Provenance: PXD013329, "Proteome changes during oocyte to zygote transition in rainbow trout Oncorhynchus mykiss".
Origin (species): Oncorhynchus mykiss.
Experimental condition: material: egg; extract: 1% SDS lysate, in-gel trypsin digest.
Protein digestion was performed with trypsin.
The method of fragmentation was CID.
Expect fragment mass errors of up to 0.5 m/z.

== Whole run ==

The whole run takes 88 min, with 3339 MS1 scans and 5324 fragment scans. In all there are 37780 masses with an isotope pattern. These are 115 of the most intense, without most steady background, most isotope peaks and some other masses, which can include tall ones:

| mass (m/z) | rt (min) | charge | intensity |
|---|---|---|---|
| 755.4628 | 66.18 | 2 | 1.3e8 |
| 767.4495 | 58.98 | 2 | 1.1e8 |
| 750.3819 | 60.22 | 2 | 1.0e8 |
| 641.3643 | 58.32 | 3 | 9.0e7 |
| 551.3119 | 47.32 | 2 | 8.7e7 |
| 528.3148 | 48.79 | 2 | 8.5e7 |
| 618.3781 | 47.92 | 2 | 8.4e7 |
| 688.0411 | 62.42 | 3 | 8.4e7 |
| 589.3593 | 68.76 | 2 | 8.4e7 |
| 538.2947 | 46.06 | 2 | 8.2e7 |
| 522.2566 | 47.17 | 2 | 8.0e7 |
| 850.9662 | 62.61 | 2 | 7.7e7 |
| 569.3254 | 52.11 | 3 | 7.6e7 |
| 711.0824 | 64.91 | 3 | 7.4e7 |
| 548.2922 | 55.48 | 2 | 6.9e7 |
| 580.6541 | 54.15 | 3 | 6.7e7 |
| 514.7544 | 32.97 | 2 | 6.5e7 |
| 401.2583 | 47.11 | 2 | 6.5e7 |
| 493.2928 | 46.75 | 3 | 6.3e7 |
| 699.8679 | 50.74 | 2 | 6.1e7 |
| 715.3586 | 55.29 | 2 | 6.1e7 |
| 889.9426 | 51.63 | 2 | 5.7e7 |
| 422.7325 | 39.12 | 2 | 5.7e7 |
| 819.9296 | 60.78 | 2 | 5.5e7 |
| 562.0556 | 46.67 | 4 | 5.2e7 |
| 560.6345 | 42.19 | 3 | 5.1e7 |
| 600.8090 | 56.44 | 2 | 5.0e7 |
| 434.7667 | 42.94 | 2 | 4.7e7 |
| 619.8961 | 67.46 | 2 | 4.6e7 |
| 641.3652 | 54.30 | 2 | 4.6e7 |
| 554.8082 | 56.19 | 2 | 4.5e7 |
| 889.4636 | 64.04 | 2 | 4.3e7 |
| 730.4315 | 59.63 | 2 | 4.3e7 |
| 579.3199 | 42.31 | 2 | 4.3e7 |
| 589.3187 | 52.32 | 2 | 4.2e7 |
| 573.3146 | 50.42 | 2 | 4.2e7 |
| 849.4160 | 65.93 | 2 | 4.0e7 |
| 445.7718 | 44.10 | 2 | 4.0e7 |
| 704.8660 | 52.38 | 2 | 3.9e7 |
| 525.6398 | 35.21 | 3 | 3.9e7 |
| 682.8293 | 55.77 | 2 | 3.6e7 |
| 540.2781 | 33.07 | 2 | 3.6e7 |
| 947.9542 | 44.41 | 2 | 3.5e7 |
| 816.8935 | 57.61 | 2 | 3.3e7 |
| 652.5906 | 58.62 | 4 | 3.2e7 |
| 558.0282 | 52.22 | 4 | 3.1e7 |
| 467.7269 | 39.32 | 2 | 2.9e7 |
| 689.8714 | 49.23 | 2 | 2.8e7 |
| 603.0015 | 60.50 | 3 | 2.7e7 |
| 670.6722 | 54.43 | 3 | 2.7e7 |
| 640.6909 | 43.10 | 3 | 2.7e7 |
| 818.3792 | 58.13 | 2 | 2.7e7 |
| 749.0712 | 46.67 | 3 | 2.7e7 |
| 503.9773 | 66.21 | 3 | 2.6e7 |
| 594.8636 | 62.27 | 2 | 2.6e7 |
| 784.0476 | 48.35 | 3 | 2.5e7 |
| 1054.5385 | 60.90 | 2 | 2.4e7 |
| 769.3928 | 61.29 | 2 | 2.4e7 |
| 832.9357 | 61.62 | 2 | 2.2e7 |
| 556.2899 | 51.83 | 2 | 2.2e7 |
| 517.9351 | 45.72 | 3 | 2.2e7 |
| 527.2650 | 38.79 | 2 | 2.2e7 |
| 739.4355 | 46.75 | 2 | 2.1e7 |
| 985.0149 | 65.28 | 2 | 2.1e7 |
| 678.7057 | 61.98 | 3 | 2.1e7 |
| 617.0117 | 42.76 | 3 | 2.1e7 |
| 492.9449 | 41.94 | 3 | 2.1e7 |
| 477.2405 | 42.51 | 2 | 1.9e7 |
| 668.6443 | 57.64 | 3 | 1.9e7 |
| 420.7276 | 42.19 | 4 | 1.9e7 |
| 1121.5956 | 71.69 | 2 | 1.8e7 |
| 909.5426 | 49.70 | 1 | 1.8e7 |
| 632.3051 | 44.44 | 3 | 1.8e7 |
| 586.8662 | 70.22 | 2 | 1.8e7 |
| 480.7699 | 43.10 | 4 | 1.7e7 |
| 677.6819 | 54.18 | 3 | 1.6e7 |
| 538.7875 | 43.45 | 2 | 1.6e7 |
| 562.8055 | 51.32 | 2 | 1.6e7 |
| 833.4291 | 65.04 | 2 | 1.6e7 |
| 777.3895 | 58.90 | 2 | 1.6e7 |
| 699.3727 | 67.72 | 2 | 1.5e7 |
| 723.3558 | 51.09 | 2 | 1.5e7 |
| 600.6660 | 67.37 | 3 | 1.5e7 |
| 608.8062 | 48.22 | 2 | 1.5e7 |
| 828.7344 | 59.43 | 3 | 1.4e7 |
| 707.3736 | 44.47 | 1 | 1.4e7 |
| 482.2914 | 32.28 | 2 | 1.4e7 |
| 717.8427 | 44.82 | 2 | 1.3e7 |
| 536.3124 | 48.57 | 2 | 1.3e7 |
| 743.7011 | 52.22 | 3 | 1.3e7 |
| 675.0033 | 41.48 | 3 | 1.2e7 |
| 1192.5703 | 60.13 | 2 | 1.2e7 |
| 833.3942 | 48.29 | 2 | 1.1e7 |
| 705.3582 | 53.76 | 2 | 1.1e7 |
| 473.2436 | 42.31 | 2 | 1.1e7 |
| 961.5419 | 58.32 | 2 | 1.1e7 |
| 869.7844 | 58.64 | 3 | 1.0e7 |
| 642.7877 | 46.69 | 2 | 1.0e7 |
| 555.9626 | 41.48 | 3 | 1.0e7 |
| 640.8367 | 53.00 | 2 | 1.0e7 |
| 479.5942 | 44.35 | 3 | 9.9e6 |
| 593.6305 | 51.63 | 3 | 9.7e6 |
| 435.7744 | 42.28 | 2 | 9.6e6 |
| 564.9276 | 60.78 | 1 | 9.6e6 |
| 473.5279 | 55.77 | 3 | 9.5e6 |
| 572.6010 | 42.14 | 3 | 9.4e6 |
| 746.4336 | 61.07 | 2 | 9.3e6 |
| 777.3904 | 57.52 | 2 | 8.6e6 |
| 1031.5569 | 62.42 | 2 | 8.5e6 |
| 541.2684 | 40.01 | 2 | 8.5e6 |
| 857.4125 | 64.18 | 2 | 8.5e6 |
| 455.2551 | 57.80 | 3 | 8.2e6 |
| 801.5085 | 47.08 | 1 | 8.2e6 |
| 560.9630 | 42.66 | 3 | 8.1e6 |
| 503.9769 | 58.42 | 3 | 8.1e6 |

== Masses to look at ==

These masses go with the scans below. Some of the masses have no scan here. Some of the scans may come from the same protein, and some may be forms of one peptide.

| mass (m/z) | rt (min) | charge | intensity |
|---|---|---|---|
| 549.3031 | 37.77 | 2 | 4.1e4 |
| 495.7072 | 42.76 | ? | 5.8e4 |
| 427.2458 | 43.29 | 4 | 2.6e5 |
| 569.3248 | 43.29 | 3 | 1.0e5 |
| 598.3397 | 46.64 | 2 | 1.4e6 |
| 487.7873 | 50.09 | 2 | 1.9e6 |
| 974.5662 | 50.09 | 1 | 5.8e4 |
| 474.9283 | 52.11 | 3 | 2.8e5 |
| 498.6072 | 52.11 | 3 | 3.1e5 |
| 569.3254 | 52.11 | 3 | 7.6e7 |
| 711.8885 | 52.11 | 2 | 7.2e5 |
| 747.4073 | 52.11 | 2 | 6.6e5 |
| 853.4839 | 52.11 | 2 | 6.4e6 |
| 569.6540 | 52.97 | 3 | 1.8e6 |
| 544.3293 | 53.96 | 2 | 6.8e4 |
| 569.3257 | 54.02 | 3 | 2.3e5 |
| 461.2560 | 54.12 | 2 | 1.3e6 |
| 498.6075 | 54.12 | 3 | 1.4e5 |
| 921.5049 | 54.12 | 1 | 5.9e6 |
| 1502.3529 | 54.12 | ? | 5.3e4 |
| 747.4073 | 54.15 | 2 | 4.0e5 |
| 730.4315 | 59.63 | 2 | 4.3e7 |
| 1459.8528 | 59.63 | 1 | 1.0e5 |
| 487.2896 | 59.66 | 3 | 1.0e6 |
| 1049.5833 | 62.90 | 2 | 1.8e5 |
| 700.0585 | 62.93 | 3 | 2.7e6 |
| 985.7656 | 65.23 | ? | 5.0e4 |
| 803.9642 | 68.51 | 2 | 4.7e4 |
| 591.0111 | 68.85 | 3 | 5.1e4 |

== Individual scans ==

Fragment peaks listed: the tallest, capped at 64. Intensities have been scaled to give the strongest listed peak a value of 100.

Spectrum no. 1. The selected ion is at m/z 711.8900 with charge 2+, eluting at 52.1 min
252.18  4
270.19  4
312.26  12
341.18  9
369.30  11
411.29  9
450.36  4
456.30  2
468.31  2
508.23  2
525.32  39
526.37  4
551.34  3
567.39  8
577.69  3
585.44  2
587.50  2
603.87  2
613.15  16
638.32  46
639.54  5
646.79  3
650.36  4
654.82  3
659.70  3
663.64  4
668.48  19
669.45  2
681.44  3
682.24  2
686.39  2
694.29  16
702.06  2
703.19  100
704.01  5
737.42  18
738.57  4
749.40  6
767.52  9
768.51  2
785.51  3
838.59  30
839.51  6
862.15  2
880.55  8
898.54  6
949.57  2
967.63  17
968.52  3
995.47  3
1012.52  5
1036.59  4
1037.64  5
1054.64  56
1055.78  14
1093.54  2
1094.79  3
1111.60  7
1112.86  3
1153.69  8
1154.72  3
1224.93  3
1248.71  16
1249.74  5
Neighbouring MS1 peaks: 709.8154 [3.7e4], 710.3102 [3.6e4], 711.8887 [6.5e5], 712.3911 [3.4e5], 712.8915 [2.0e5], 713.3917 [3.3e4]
Sequences that fit: {"PTAVSETVLNVHR": "99%"}
Interpreted peaks: 252.18 is b3-H2O; 270.19 is b3; 312.26 is y2; 341.18 is a4; 369.30 is b4; 411.29 is y3; 456.30 is b5; 508.23 is y4-NH3; 525.32 is y4; 526.37 is y4 iso1; 567.39 is b6-H2O; 585.44 is b6; 613.15 is y11²⁺; 638.32 is y5; 668.48 is b7-H2O; 669.45 is b7-H2O iso1; 686.39 is b7; 703.19 is parent-H2O²⁺; 737.42 is y6; 738.57 is y6 iso1; 767.52 is b8-H2O; 768.51 is b8-H2O iso1; 785.51 is b8; 838.59 is y7; 839.51 is y7 iso1; 880.55 is b9-H2O; 898.54 is b9; 949.57 is y8-H2O; 967.63 is y8; 968.52 is y8 iso1; 995.47 is b10-NH3; 1012.52 is b10; 1036.59 is y9-H2O; 1037.64 is y9-NH3; 1054.64 is y9; 1055.78 is y9 iso1; 1093.54 is b11-H2O; 1111.60 is b11; 1153.69 is y10; 1154.72 is y10 iso1; 1248.71 is b12; 1249.74 is b12 iso1

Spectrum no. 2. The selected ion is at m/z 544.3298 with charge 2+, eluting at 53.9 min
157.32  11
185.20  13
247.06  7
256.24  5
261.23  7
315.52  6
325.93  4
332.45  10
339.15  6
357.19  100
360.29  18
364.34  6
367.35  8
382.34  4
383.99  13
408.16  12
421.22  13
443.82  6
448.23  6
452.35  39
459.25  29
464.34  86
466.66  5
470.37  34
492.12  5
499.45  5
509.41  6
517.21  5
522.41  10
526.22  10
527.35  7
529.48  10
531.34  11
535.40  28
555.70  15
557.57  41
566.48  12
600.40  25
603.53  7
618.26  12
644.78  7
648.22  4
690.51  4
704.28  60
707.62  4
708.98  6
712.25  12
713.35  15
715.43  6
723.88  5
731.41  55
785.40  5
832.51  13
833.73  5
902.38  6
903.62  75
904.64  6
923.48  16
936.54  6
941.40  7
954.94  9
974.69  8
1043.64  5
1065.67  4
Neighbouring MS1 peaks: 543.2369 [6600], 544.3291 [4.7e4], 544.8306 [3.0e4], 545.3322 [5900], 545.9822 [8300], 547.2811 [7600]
Sequences that fit: {"LAAQFSIPIK": "99%"}
Interpreted peaks: 157.32 is a2; 185.20 is b2; 256.24 is b3; 357.19 is y3; 367.35 is b4-NH3; 383.99 is b4; 452.35 is y4-H2O or y8²⁺; 470.37 is y4; 531.34 is b5; 535.40 is parent-H2O²⁺; 557.57 is y5; 600.40 is b6-H2O; 618.26 is b6; 704.28 is y6; 713.35 is b7-H2O; 731.41 is b7; 832.51 is y7; 903.62 is y8; 904.64 is y8 iso1; 923.48 is b9-H2O; 941.40 is b9; 974.69 is y9

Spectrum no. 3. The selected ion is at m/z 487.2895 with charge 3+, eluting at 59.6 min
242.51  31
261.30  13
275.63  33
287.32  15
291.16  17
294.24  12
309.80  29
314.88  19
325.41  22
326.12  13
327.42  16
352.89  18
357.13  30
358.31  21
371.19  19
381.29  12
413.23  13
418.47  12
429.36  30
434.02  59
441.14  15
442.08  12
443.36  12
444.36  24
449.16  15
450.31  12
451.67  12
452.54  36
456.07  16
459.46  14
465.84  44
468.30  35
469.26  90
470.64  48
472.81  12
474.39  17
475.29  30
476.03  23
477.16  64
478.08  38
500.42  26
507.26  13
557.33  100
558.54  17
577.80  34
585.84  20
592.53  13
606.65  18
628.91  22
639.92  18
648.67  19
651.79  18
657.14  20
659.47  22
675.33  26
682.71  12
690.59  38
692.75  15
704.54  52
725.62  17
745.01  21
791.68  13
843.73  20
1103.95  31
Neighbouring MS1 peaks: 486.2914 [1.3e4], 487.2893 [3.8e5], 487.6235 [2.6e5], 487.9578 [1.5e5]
Compared with scan 2, this peptide measures about 372.20 Da heavier. Shared peaks include that scan's y3, y4 and y6.
Sequences that fit: {"LTSALAAQFSIPIK": "80%", "other": "20%"}
Interpreted peaks: 314.88 is b7²⁺; 352.89 is y6²⁺; 357.13 is y3; 443.36 is b9-H2O²⁺ or y8-H2O²⁺; 452.54 is y8²⁺ or b9²⁺; 468.30 is b5-H2O; 470.64 is y4; 557.33 is y5 or b6; 704.54 is y6

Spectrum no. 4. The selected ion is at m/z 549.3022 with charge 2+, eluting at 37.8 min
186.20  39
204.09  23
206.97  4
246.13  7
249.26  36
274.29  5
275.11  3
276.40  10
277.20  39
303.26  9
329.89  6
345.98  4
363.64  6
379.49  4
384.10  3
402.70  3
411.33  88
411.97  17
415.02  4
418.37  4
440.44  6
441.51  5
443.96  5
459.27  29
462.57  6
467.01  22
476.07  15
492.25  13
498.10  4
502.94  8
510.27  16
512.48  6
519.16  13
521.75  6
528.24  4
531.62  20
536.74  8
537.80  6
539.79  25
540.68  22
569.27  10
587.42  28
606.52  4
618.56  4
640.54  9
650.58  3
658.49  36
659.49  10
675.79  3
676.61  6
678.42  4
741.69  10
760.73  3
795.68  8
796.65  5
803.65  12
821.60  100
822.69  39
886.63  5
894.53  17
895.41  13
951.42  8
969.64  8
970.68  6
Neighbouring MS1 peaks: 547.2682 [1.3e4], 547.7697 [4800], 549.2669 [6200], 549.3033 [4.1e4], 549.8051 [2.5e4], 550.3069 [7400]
Sequences that fit: {"FEYAKGVVGK": "95%"}
Interpreted peaks: 186.20 is y2-H2O; 204.09 is y2; 249.26 is a2; 277.20 is b2; 303.26 is y3; 329.89 is y7²⁺; 411.33 is y8²⁺; 459.27 is y5; 467.01 is y9-H2O²⁺; 476.07 is y9²⁺; 587.42 is y6; 658.49 is y7; 659.49 is y7 iso1; 678.42 is b6-H2O; 821.60 is y8; 822.69 is y8 iso1; 894.53 is b8; 951.42 is b9

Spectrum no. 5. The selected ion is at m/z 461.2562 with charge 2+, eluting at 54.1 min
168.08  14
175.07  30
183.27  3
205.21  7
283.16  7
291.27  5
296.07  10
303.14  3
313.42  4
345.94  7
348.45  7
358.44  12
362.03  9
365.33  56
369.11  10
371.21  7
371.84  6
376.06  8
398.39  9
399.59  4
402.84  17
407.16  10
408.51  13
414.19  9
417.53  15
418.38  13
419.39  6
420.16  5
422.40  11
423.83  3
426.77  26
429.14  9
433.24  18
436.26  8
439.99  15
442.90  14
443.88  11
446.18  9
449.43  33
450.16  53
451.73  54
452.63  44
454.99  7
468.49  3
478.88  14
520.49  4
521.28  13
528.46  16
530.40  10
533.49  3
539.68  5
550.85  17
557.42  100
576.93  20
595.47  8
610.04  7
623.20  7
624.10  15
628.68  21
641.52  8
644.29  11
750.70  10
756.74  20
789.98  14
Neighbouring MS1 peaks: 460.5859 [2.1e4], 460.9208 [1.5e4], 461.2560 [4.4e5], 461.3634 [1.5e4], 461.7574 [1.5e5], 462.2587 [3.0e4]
Sequences that fit: {"LTSALAAQF": "85%", "other": "15%"}
Interpreted peaks: 348.45 is y3-NH3; 365.33 is y3; 436.26 is y4; 468.49 is b5-H2O; 557.42 is b6; 628.68 is b7; 756.74 is b8

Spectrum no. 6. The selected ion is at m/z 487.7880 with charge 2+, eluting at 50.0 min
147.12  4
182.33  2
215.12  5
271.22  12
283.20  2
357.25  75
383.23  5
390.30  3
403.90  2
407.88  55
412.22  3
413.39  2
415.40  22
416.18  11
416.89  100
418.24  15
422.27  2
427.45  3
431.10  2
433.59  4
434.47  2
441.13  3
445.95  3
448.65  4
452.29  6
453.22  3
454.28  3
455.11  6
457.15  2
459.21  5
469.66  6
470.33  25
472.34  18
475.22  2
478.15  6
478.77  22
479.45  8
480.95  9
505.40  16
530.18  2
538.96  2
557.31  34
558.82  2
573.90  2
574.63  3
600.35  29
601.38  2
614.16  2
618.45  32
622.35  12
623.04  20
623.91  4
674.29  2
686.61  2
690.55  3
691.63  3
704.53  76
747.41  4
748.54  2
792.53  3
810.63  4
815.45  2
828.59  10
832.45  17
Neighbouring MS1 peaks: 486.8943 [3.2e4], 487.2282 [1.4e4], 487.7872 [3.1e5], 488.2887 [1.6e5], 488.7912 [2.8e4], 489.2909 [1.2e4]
Compared with scan 2, this peptide measures about 113.08 Da lighter. Recurring here: that scan's y3, y4, y5, y6 and y7. Moved by the same mass: scan 2's b4 to 271.22 (b3 here), b5 to 418.24 (b4 here), b6 to 505.40 (b5 here), b7 to 618.45 (b6 here), b9 to 828.59 (b8 here).
Sequences that fit: {"AAQFSIPIK": "99%"}
Interpreted peaks: 147.12 is y1; 271.22 is b3; 357.25 is y3; 390.30 is a4; 407.88 is y7-H2O²⁺; 416.89 is y7²⁺; 418.24 is b4; 470.33 is y4; 478.77 is parent-H2O²⁺; 505.40 is b5; 557.31 is y5; 600.35 is b6-H2O; 618.45 is b6; 704.53 is y6; 810.63 is b8-H2O; 828.59 is b8; 832.45 is y7

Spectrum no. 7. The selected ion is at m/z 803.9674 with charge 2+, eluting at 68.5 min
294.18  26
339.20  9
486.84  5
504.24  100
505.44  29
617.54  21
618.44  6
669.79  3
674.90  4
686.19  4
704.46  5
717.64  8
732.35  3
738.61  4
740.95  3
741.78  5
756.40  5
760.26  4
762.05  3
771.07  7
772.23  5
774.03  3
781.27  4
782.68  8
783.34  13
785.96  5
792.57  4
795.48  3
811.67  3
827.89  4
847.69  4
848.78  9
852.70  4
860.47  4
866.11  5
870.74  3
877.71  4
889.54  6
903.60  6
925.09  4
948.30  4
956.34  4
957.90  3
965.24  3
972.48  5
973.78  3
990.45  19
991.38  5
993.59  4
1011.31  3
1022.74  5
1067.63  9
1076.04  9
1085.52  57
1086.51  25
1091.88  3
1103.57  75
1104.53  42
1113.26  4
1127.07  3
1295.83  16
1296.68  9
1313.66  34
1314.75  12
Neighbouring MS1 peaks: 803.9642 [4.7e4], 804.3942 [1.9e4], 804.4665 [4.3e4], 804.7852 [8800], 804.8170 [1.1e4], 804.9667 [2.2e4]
Sequences that fit: {"LTSALAAQFSIPIKF": "40%", "other": "60%"}
Interpreted peaks: 294.18 is y2; 504.24 is y4; 505.44 is y4 iso1; 617.54 is y5 or y11²⁺; 704.46 is y6; 756.40 is b8; 903.60 is b9; 972.48 is b10-H2O; 990.45 is b10; 991.38 is b10 iso1; 1085.52 is b11-H2O; 1103.57 is b11; 1104.53 is b11 iso1; 1295.83 is b13-H2O; 1313.66 is b13; 1314.75 is b13 iso1

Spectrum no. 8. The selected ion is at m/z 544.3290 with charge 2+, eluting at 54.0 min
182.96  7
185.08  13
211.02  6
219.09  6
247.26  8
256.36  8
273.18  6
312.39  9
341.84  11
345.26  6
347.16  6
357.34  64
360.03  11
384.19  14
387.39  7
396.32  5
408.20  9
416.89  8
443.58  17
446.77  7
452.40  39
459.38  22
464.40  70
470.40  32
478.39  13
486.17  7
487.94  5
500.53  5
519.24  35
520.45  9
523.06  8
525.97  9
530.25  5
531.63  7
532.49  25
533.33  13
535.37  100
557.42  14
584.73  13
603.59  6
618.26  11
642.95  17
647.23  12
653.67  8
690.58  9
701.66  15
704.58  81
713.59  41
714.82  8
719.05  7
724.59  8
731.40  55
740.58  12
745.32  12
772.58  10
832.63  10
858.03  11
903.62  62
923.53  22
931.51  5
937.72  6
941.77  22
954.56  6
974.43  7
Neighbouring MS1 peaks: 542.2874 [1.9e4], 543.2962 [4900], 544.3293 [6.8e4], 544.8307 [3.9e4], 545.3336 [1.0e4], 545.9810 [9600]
Same precursor as scan 2 and at about the same time. Shared peaks include that scan's b7, b9, y3, y4, y5, y6, y7 and y8.
Sequences that fit: {"LAAQFSIPIK": "99%"}
Interpreted peaks: 185.08 is b2; 256.36 is b3; 357.34 is y3; 384.19 is b4; 416.89 is y7²⁺; 452.40 is y4-H2O or y8²⁺; 470.40 is y4; 487.94 is y9²⁺; 535.37 is parent-H2O²⁺; 557.42 is y5; 618.26 is b6; 704.58 is y6; 731.40 is b7; 832.63 is y7; 903.62 is y8; 923.53 is b9-H2O; 941.77 is b9

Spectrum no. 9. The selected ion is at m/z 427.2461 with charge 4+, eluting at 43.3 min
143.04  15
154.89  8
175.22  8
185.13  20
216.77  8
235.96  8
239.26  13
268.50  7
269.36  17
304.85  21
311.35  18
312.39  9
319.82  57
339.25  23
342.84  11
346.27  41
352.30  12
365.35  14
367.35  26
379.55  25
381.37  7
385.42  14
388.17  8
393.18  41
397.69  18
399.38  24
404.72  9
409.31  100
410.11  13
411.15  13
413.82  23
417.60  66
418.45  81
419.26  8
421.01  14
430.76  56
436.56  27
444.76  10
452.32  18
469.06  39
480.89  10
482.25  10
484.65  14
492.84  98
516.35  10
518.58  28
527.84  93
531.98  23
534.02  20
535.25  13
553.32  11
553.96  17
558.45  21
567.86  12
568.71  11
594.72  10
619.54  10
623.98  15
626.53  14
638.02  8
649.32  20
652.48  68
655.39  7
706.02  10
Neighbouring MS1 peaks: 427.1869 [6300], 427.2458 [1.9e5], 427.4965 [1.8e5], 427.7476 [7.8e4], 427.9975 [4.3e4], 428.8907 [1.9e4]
Sequences that fit: {"VLAPTAVSETVLNVHR": "99%"}
Interpreted peaks: 175.22 is y1; 185.13 is a2; 319.82 is y5²⁺; 381.37 is b4; 393.18 is y3-H2O; 409.31 is y11³⁺; 482.25 is b5; 527.84 is y9²⁺; 553.32 is b6; 652.48 is b7

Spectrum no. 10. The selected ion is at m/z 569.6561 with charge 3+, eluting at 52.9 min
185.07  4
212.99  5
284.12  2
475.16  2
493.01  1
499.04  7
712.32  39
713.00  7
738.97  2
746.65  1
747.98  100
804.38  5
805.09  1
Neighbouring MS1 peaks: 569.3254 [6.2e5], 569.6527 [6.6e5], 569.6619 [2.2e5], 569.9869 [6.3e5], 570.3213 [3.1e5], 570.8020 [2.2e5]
Sequences that fit: {"VLAPTAVSETVLN[+0.9840]VHR": "75%", "other": "25%"}
Interpreted peaks: 185.07 is a2; 212.99 is b2; 284.12 is b3; 475.16 is y13³⁺; 499.04 is y14³⁺; 712.32 is y13²⁺; 747.98 is y14²⁺; 804.38 is y15²⁺

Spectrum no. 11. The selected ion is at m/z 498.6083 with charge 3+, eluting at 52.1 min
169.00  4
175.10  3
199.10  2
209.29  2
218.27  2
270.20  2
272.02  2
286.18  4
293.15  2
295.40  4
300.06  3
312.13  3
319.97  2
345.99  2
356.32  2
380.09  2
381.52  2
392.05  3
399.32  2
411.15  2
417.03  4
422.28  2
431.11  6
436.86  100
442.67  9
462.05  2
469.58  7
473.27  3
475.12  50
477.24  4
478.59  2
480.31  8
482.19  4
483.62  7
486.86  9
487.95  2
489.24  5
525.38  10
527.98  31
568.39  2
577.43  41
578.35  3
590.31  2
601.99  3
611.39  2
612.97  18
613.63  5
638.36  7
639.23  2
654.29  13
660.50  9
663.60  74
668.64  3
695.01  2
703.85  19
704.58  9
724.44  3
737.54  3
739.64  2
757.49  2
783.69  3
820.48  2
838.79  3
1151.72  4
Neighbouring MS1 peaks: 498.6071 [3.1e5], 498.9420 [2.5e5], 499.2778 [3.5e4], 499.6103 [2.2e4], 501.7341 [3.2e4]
Against scan 1, the neutral mass is about 71.04 Da heavier. The two peak together, so the shorter may have broken off the longer in the ion source. The peaks in common include scan 1's y2, y3, y4, y6 and y11²⁺. Moved by the same mass: that scan's b7 to 757.49 (b8 here).
Sequences that fit: {"APTAVSETVLNVHR": "99%"}
Interpreted peaks: 169.00 is b2; 175.10 is y1; 270.20 is b3; 312.13 is y2; 411.15 is y3; 422.28 is b5-H2O; 442.67 is y12³⁺; 475.12 is y13³⁺; 525.38 is y4; 527.98 is y9²⁺; 577.43 is y10²⁺; 612.97 is y11²⁺; 654.29 is y12-H2O²⁺; 660.50 is b13²⁺; 663.60 is y12²⁺; 703.85 is y13-NH3²⁺; 737.54 is y6; 757.49 is b8

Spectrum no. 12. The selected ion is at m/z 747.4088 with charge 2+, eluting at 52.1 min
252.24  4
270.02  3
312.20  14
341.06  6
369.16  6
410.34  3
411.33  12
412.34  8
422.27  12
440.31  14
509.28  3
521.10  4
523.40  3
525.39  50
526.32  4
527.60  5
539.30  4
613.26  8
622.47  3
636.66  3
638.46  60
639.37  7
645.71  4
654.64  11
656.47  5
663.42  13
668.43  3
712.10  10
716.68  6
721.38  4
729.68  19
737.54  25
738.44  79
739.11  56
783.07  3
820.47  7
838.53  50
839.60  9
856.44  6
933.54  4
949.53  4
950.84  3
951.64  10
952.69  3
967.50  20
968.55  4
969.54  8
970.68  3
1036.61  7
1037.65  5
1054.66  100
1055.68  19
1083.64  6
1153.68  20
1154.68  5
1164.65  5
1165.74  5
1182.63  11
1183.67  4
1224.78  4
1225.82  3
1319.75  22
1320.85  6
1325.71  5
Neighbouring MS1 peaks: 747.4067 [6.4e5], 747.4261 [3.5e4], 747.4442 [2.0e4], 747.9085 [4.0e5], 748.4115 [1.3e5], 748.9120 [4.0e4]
Same neutral mass as scan 11, in a different charge state and at about the same time. Shared peaks include scan 11's y2, y3, y4, y6 and y12²⁺.
Sequences that fit: {"APTAVSETVLNVHR": "99%"}
Interpreted peaks: 252.24 is b3-H2O; 312.20 is y2; 411.33 is y3; 422.27 is b5-H2O; 440.31 is b5; 509.28 is b6-H2O; 525.39 is y4; 526.32 is y4 iso1; 638.46 is y5; 639.37 is y5 iso1; 654.64 is y12-H2O²⁺; 656.47 is b7; 663.42 is y12²⁺; 712.10 is y13²⁺; 737.54 is y6; 738.44 is parent-H2O²⁺; 820.47 is y7-H2O; 838.53 is y7; 839.60 is y7 iso1; 856.44 is b9; 949.53 is y8-H2O; 951.64 is b10-H2O; 952.69 is b10-H2O iso1; 967.50 is y8; 968.55 is y8 iso1; 969.54 is b10; 970.68 is b10 iso1; 1036.61 is y9-H2O; 1054.66 is y9; 1055.68 is y9 iso1; 1083.64 is b11; 1153.68 is y10; 1164.65 is b12-H2O; 1165.74 is b12-NH3; 1182.63 is b12; 1183.67 is b12 iso1; 1224.78 is y11; 1225.82 is y11 iso1; 1319.75 is b13; 1320.85 is b13 iso1; 1325.71 is y12

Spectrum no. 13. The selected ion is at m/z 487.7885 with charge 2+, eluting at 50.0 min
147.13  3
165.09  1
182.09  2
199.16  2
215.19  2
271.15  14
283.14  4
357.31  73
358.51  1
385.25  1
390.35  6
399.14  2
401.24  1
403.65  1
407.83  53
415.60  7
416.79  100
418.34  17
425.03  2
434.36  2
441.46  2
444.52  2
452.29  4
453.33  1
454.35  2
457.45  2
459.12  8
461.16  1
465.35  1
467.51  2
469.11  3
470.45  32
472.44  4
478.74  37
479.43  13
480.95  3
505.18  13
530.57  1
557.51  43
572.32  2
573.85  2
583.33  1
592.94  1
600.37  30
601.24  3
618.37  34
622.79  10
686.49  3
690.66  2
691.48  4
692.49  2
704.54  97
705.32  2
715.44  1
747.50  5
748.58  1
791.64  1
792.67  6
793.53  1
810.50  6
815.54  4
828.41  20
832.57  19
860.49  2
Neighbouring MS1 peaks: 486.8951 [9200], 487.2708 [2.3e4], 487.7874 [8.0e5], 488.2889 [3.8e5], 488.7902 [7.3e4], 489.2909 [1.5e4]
The same precursor as scan 6 and at about the same time. Recurring here: scan 6's b8, y1, y3, y4, y5, y6, y7 and y7²⁺.
Sequences that fit: {"AAQFSIPIK": "99%"}
Interpreted peaks: 147.13 is y1; 271.15 is b3; 357.31 is y3; 358.51 is y3 iso1; 390.35 is a4; 416.79 is y7²⁺; 418.34 is b4; 470.45 is y4; 478.74 is parent-H2O²⁺; 505.18 is b5; 557.51 is y5; 600.37 is b6-H2O; 618.37 is b6; 686.49 is y6-H2O; 704.54 is y6; 810.50 is b8-H2O; 815.54 is y7-NH3; 828.41 is b8; 832.57 is y7

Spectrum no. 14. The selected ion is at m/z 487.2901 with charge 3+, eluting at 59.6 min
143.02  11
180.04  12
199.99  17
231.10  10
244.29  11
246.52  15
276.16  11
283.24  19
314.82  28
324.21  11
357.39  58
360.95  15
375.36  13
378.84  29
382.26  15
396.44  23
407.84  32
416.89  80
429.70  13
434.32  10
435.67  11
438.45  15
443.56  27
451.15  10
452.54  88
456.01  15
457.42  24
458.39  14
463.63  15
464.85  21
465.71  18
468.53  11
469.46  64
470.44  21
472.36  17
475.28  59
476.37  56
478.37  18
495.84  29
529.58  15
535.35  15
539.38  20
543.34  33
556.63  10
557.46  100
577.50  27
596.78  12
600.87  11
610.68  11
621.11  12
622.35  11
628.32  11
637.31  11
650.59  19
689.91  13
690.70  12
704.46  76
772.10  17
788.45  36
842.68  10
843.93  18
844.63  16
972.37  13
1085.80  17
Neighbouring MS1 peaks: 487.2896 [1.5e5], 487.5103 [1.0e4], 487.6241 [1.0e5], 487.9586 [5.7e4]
Compared with scan 2, this peptide measures about 372.20 Da heavier. The peaks in common include scan 2's y3, y4 and y6.
Sequences that fit: {"LTSALAAQFSIPIK": "90%"}
Interpreted peaks: 314.82 is b7²⁺; 357.39 is y3; 378.84 is b8²⁺; 407.84 is y7-H2O²⁺; 416.89 is y7²⁺; 443.56 is b9-H2O²⁺ or y8-H2O²⁺; 452.54 is y8²⁺ or b9²⁺; 470.44 is y4; 495.84 is b10²⁺; 539.38 is b6-H2O or y5-H2O; 543.34 is b11-H2O²⁺; 557.46 is y5 or b6; 600.87 is b12²⁺; 704.46 is y6

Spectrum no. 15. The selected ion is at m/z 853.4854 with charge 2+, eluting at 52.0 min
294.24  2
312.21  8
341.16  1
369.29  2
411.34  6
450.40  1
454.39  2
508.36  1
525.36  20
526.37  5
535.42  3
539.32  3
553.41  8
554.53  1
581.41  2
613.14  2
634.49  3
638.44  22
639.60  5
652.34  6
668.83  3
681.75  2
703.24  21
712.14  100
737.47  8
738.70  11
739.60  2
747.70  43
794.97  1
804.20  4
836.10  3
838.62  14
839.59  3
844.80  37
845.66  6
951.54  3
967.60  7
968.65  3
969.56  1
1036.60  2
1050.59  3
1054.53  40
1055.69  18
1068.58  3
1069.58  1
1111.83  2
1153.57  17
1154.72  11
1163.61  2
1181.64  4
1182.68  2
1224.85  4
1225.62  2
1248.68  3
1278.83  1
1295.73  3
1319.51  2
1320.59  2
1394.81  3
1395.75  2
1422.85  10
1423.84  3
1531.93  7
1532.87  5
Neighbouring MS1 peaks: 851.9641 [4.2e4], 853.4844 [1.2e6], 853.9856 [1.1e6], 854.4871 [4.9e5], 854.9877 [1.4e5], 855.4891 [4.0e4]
Compared with scan 11, this peptide measures about 212.15 Da heavier. The two peak together, so the shorter may have broken off the longer in the ion source. Recurring here: that scan's y2, y3, y4, y6 and y11²⁺. Moved by the same mass: scan 11's b8 to 969.56 (b10 here).
Sequences that fit: {"VLAPTAVSETVLNVHR": "99%"}
Interpreted peaks: 294.24 is y2-H2O; 312.21 is y2; 411.34 is y3; 508.36 is y4-NH3; 525.36 is y4; 526.37 is y4 iso1; 535.42 is b6-H2O; 553.41 is b6; 554.53 is b6 iso1; 613.14 is y11²⁺; 634.49 is b7-H2O; 638.44 is y5; 639.60 is y5 iso1; 652.34 is b7; 703.24 is y13-H2O²⁺; 712.14 is y13²⁺; 737.47 is y6; 738.70 is y14-H2O²⁺; 747.70 is y14²⁺; 804.20 is y15²⁺; 838.62 is y7; 839.59 is y7 iso1; 844.80 is parent-H2O²⁺; 951.54 is b10-H2O; 967.60 is y8; 968.65 is y8 iso1; 969.56 is b10; 1036.60 is y9-H2O; 1050.59 is b11-H2O; 1054.53 is y9; 1055.69 is y9 iso1; 1068.58 is b11; 1069.58 is b11 iso1; 1153.57 is y10; 1154.72 is y10 iso1; 1181.64 is b12; 1182.68 is b12 iso1; 1224.85 is y11; 1295.73 is b13; 1394.81 is b14; 1395.75 is b14 iso1; 1422.85 is y13; 1423.84 is y13 iso1; 1531.93 is b15; 1532.87 is b15 iso1

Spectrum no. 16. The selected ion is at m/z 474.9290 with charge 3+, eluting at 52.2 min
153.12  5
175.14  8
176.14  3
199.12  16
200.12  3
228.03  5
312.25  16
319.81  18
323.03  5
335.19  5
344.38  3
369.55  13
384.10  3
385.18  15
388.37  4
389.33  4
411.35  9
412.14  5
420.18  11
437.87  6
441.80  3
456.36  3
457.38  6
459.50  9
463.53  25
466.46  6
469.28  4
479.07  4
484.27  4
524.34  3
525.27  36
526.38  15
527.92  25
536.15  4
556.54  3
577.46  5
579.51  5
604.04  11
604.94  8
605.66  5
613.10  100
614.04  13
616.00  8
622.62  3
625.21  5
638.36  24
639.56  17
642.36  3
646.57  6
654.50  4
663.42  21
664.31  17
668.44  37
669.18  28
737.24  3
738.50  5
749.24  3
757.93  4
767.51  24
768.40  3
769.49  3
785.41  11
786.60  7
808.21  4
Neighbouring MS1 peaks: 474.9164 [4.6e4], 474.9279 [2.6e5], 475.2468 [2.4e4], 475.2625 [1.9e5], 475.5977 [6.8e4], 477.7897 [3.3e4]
Same neutral mass as scan 1, in a different charge state and at about the same time. Recurring here: scan 1's b5, b8, y2, y3, y4, y5 and y11²⁺.
Sequences that fit: {"PTAVSETVLNVHR": "99%"}
Interpreted peaks: 175.14 is y1; 199.12 is b2; 312.25 is y2; 319.81 is y5²⁺; 369.55 is y6²⁺; 411.35 is y3; 420.18 is y7²⁺; 456.36 is b5; 484.27 is y8²⁺; 525.27 is y4; 526.38 is y4 iso1; 527.92 is y9²⁺; 577.46 is y10²⁺; 604.04 is y11-H2O²⁺; 613.10 is y11²⁺; 638.36 is y5; 663.42 is y12²⁺; 668.44 is b7-H2O; 785.41 is b8; 786.60 is b8 iso1

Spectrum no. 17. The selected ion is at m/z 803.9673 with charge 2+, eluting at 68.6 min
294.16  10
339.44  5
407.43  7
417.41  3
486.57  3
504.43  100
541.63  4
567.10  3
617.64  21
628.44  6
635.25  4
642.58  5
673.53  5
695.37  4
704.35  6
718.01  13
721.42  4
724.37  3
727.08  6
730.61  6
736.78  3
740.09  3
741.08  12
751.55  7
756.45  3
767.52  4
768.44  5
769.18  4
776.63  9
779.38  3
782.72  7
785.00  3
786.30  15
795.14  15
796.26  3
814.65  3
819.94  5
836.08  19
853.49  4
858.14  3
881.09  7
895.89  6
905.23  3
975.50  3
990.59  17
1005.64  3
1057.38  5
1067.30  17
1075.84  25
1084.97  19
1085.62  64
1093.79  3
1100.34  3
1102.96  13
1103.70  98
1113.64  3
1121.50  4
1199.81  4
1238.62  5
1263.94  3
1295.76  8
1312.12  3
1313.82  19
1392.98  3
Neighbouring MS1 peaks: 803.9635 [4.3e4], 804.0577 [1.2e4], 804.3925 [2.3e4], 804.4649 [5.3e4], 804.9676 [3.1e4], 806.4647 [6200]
Sequences that fit: {"LTSALAAQFSIPIKF": "99%"}
Interpreted peaks: 294.16 is y2; 407.43 is y3; 504.43 is y4; 617.64 is y5 or y11²⁺; 628.44 is b7; 756.45 is b8; 795.14 is parent-H2O²⁺; 990.59 is b10; 1085.62 is b11-H2O; 1103.70 is b11; 1295.76 is b13-H2O; 1313.82 is b13; 1392.98 is y13

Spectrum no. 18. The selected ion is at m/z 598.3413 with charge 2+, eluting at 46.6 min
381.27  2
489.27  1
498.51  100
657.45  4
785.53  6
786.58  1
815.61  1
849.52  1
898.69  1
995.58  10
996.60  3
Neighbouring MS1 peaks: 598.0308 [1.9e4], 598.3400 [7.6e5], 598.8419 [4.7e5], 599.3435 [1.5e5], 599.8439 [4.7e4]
Sequences that fit: {"SIPIKFEYAK": "99%"}
Interpreted peaks: 381.27 is y3; 498.51 is y8²⁺; 657.45 is y5; 785.53 is y6; 786.58 is y6 iso1; 815.61 is b7; 995.58 is y8; 996.60 is y8 iso1

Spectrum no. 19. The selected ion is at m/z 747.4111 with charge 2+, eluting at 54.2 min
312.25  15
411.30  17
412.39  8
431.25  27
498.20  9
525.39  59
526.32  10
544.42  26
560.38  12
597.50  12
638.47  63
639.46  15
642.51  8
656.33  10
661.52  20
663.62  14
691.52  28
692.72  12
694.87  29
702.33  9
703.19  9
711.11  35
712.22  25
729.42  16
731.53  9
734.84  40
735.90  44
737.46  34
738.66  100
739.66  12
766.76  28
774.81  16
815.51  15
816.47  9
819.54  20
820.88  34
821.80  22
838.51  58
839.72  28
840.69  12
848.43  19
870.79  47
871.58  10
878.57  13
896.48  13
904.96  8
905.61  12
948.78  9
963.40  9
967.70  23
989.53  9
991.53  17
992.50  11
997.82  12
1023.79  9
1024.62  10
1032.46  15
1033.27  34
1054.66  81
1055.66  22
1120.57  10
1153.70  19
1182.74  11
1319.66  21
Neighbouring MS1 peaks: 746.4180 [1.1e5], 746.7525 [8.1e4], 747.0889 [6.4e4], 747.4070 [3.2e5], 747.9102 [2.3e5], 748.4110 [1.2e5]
The same neutral mass as scan 11, in a different charge state, but 2 min later. Recurring here: scan 11's y2, y3, y4, y6 and y12²⁺.
Sequences that fit: {"APTAVSETVLNVHR": "99%"}
Interpreted peaks: 312.25 is y2; 411.30 is y3; 525.39 is y4; 526.32 is y4 iso1; 638.47 is y5; 639.46 is y5 iso1; 656.33 is b7; 663.62 is y12²⁺; 737.46 is y6; 738.66 is parent-H2O²⁺; 838.51 is y7; 967.70 is y8; 1054.66 is y9; 1055.66 is y9 iso1; 1153.70 is y10; 1182.74 is b12; 1319.66 is b13

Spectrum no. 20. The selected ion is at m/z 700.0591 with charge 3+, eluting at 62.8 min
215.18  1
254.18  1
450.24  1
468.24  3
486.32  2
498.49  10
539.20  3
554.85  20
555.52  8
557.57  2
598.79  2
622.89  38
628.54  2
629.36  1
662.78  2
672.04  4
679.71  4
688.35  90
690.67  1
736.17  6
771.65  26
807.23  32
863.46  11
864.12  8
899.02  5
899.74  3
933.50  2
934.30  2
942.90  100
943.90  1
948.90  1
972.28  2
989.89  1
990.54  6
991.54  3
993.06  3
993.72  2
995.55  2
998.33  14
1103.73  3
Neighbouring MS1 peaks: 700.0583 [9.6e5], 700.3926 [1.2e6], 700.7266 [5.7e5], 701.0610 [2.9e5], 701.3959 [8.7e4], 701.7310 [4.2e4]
Against scan 17, the neutral mass is about 491.24 Da heavier. Recurring here: that scan's b10 and b11. Moved by the same mass: scan 17's y4 to 995.55 (y8 here).
Sequences that fit: {"LTSALAAQFSIPIKFEYAK": "99%"}
Interpreted peaks: 215.18 is b2; 468.24 is b5-H2O; 486.32 is b5; 498.49 is y8²⁺; 539.20 is b6-H2O; 554.85 is y9²⁺; 557.57 is b6; 622.89 is y17-H2O³⁺; 672.04 is y11²⁺; 736.17 is y12²⁺; 771.65 is y13²⁺; 807.23 is y14²⁺; 863.46 is y15²⁺; 899.02 is y16²⁺; 933.50 is y17-H2O²⁺; 942.90 is y17²⁺; 990.54 is b10; 991.54 is b10 iso1; 993.06 is y18²⁺; 995.55 is y8; 1103.73 is b11

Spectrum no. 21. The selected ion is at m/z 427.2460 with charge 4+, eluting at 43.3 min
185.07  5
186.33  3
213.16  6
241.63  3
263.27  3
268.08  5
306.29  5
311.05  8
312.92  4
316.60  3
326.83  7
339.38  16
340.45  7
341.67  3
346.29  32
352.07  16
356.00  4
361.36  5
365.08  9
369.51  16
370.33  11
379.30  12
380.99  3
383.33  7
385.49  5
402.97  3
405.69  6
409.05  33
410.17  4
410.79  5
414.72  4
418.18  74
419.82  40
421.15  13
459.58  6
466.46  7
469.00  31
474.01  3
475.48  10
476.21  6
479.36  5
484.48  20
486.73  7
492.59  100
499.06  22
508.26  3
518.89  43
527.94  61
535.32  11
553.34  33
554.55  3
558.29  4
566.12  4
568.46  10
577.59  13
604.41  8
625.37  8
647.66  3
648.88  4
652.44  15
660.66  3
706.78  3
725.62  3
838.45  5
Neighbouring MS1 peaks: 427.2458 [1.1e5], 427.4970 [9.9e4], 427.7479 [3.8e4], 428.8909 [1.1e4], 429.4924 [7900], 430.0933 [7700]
The same precursor as scan 9 and at about the same time. The peaks in common include scan 9's b6, b7, y9²⁺ and y11³⁺.
Sequences that fit: {"VLAPTAVSETVLNVHR": "99%"}
Interpreted peaks: 213.16 is b2; 369.51 is y6²⁺; 409.05 is y11³⁺; 419.82 is y7²⁺; 484.48 is y8²⁺; 527.94 is y9²⁺; 553.34 is b6; 568.46 is y10-H2O²⁺; 577.59 is y10²⁺; 652.44 is b7; 838.45 is y7

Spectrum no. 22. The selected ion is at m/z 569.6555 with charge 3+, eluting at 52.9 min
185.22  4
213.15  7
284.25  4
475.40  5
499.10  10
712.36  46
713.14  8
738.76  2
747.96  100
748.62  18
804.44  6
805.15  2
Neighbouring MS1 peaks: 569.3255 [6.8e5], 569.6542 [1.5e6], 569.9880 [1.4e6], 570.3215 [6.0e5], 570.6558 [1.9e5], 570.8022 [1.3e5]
Compared with scan 15, the neutral mass is about 0.99 Da heavier. The peaks in common include that scan's y13²⁺, y14²⁺ and y15²⁺.
Sequences that fit: {"VLAPTAVSETVLN[+0.9840]VHR": "75%", "other": "25%"}
Interpreted peaks: 185.22 is a2; 213.15 is b2; 284.25 is b3; 475.40 is y13³⁺; 499.10 is y14³⁺; 712.36 is y13²⁺; 747.96 is y14²⁺; 804.44 is y15²⁺

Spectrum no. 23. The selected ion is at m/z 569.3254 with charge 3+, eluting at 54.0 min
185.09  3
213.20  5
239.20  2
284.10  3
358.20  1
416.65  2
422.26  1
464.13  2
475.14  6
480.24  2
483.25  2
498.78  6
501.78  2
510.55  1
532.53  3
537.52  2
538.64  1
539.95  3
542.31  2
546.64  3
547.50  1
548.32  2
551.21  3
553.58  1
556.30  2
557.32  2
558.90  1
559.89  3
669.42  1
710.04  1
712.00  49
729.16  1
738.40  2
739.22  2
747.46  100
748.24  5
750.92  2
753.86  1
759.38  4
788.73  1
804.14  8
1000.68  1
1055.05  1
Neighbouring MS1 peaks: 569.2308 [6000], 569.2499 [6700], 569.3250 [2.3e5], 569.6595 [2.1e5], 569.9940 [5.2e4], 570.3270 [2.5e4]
The same neutral mass as scan 15, at another charge, but 2 min later. Shared peaks include scan 15's y13²⁺, y14²⁺ and y15²⁺.
Sequences that fit: {"VLAPTAVSETVLNVHR": "90%"}
Interpreted peaks: 185.09 is a2; 213.20 is b2; 284.10 is b3; 498.78 is y14³⁺; 712.00 is y13²⁺; 738.40 is y14-H2O²⁺; 739.22 is b8; 747.46 is y14²⁺; 804.14 is y15²⁺

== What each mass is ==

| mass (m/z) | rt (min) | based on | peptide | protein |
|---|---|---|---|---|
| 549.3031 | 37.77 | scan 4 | FEYAKGVVGK | vtg1 |
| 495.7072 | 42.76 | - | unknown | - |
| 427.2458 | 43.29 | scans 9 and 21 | VLAPTAVSETVLNVHR | vtg1 |
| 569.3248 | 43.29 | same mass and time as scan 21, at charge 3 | VLAPTAVSETVLNVHR | vtg1 |
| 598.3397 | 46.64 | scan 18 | SIPIKFEYAK | vtg1 |
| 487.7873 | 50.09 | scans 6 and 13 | AAQFSIPIK | vtg1 |
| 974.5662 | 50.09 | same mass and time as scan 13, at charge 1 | AAQFSIPIK | vtg1 |
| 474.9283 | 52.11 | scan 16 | PTAVSETVLNVHR | vtg1 |
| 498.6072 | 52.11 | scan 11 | APTAVSETVLNVHR | vtg1 |
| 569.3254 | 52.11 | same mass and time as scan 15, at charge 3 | VLAPTAVSETVLNVHR | vtg1 |
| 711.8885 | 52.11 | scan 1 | PTAVSETVLNVHR | vtg1 |
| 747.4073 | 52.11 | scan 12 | APTAVSETVLNVHR | vtg1 |
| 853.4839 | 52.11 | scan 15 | VLAPTAVSETVLNVHR | vtg1 |
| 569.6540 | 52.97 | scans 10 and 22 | VLAPTAVSETVLN[+0.9840]VHR (uncertain) | vtg1, if the peptide is right |
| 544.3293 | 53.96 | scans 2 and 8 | LAAQFSIPIK | vtg1 |
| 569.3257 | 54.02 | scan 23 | VLAPTAVSETVLNVHR | vtg1 |
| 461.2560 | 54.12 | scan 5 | LTSALAAQF | vtg1 |
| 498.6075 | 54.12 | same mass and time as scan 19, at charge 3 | APTAVSETVLNVHR | vtg1 |
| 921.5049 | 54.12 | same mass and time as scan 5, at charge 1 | LTSALAAQF | vtg1 |
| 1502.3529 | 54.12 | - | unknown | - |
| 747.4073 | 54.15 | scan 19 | APTAVSETVLNVHR | vtg1 |
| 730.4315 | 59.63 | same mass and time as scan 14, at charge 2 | LTSALAAQFSIPIK | vtg1 |
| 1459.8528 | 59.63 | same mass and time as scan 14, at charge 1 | LTSALAAQFSIPIK | vtg1 |
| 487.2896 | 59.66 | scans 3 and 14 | LTSALAAQFSIPIK | vtg1 |
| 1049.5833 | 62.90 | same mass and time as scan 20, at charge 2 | LTSALAAQFSIPIKFEYAK | vtg1 |
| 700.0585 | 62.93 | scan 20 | LTSALAAQFSIPIKFEYAK | vtg1 |
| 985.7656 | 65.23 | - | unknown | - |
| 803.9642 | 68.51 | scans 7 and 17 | LTSALAAQFSIPIKF | vtg1 |
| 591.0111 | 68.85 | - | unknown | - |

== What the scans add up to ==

- Scans 1, 2, 4, 5, 6, 8, 9, 11, 12, 13, 14, 15, 16, 17, 18, 19, 20, 21 and 23: 11 peptides of Vitellogenin (vtg1, Q92093). These scans cover residues 95-134 of its 1659 residues. Scans 3, 7, 10 and 22 may belong here too.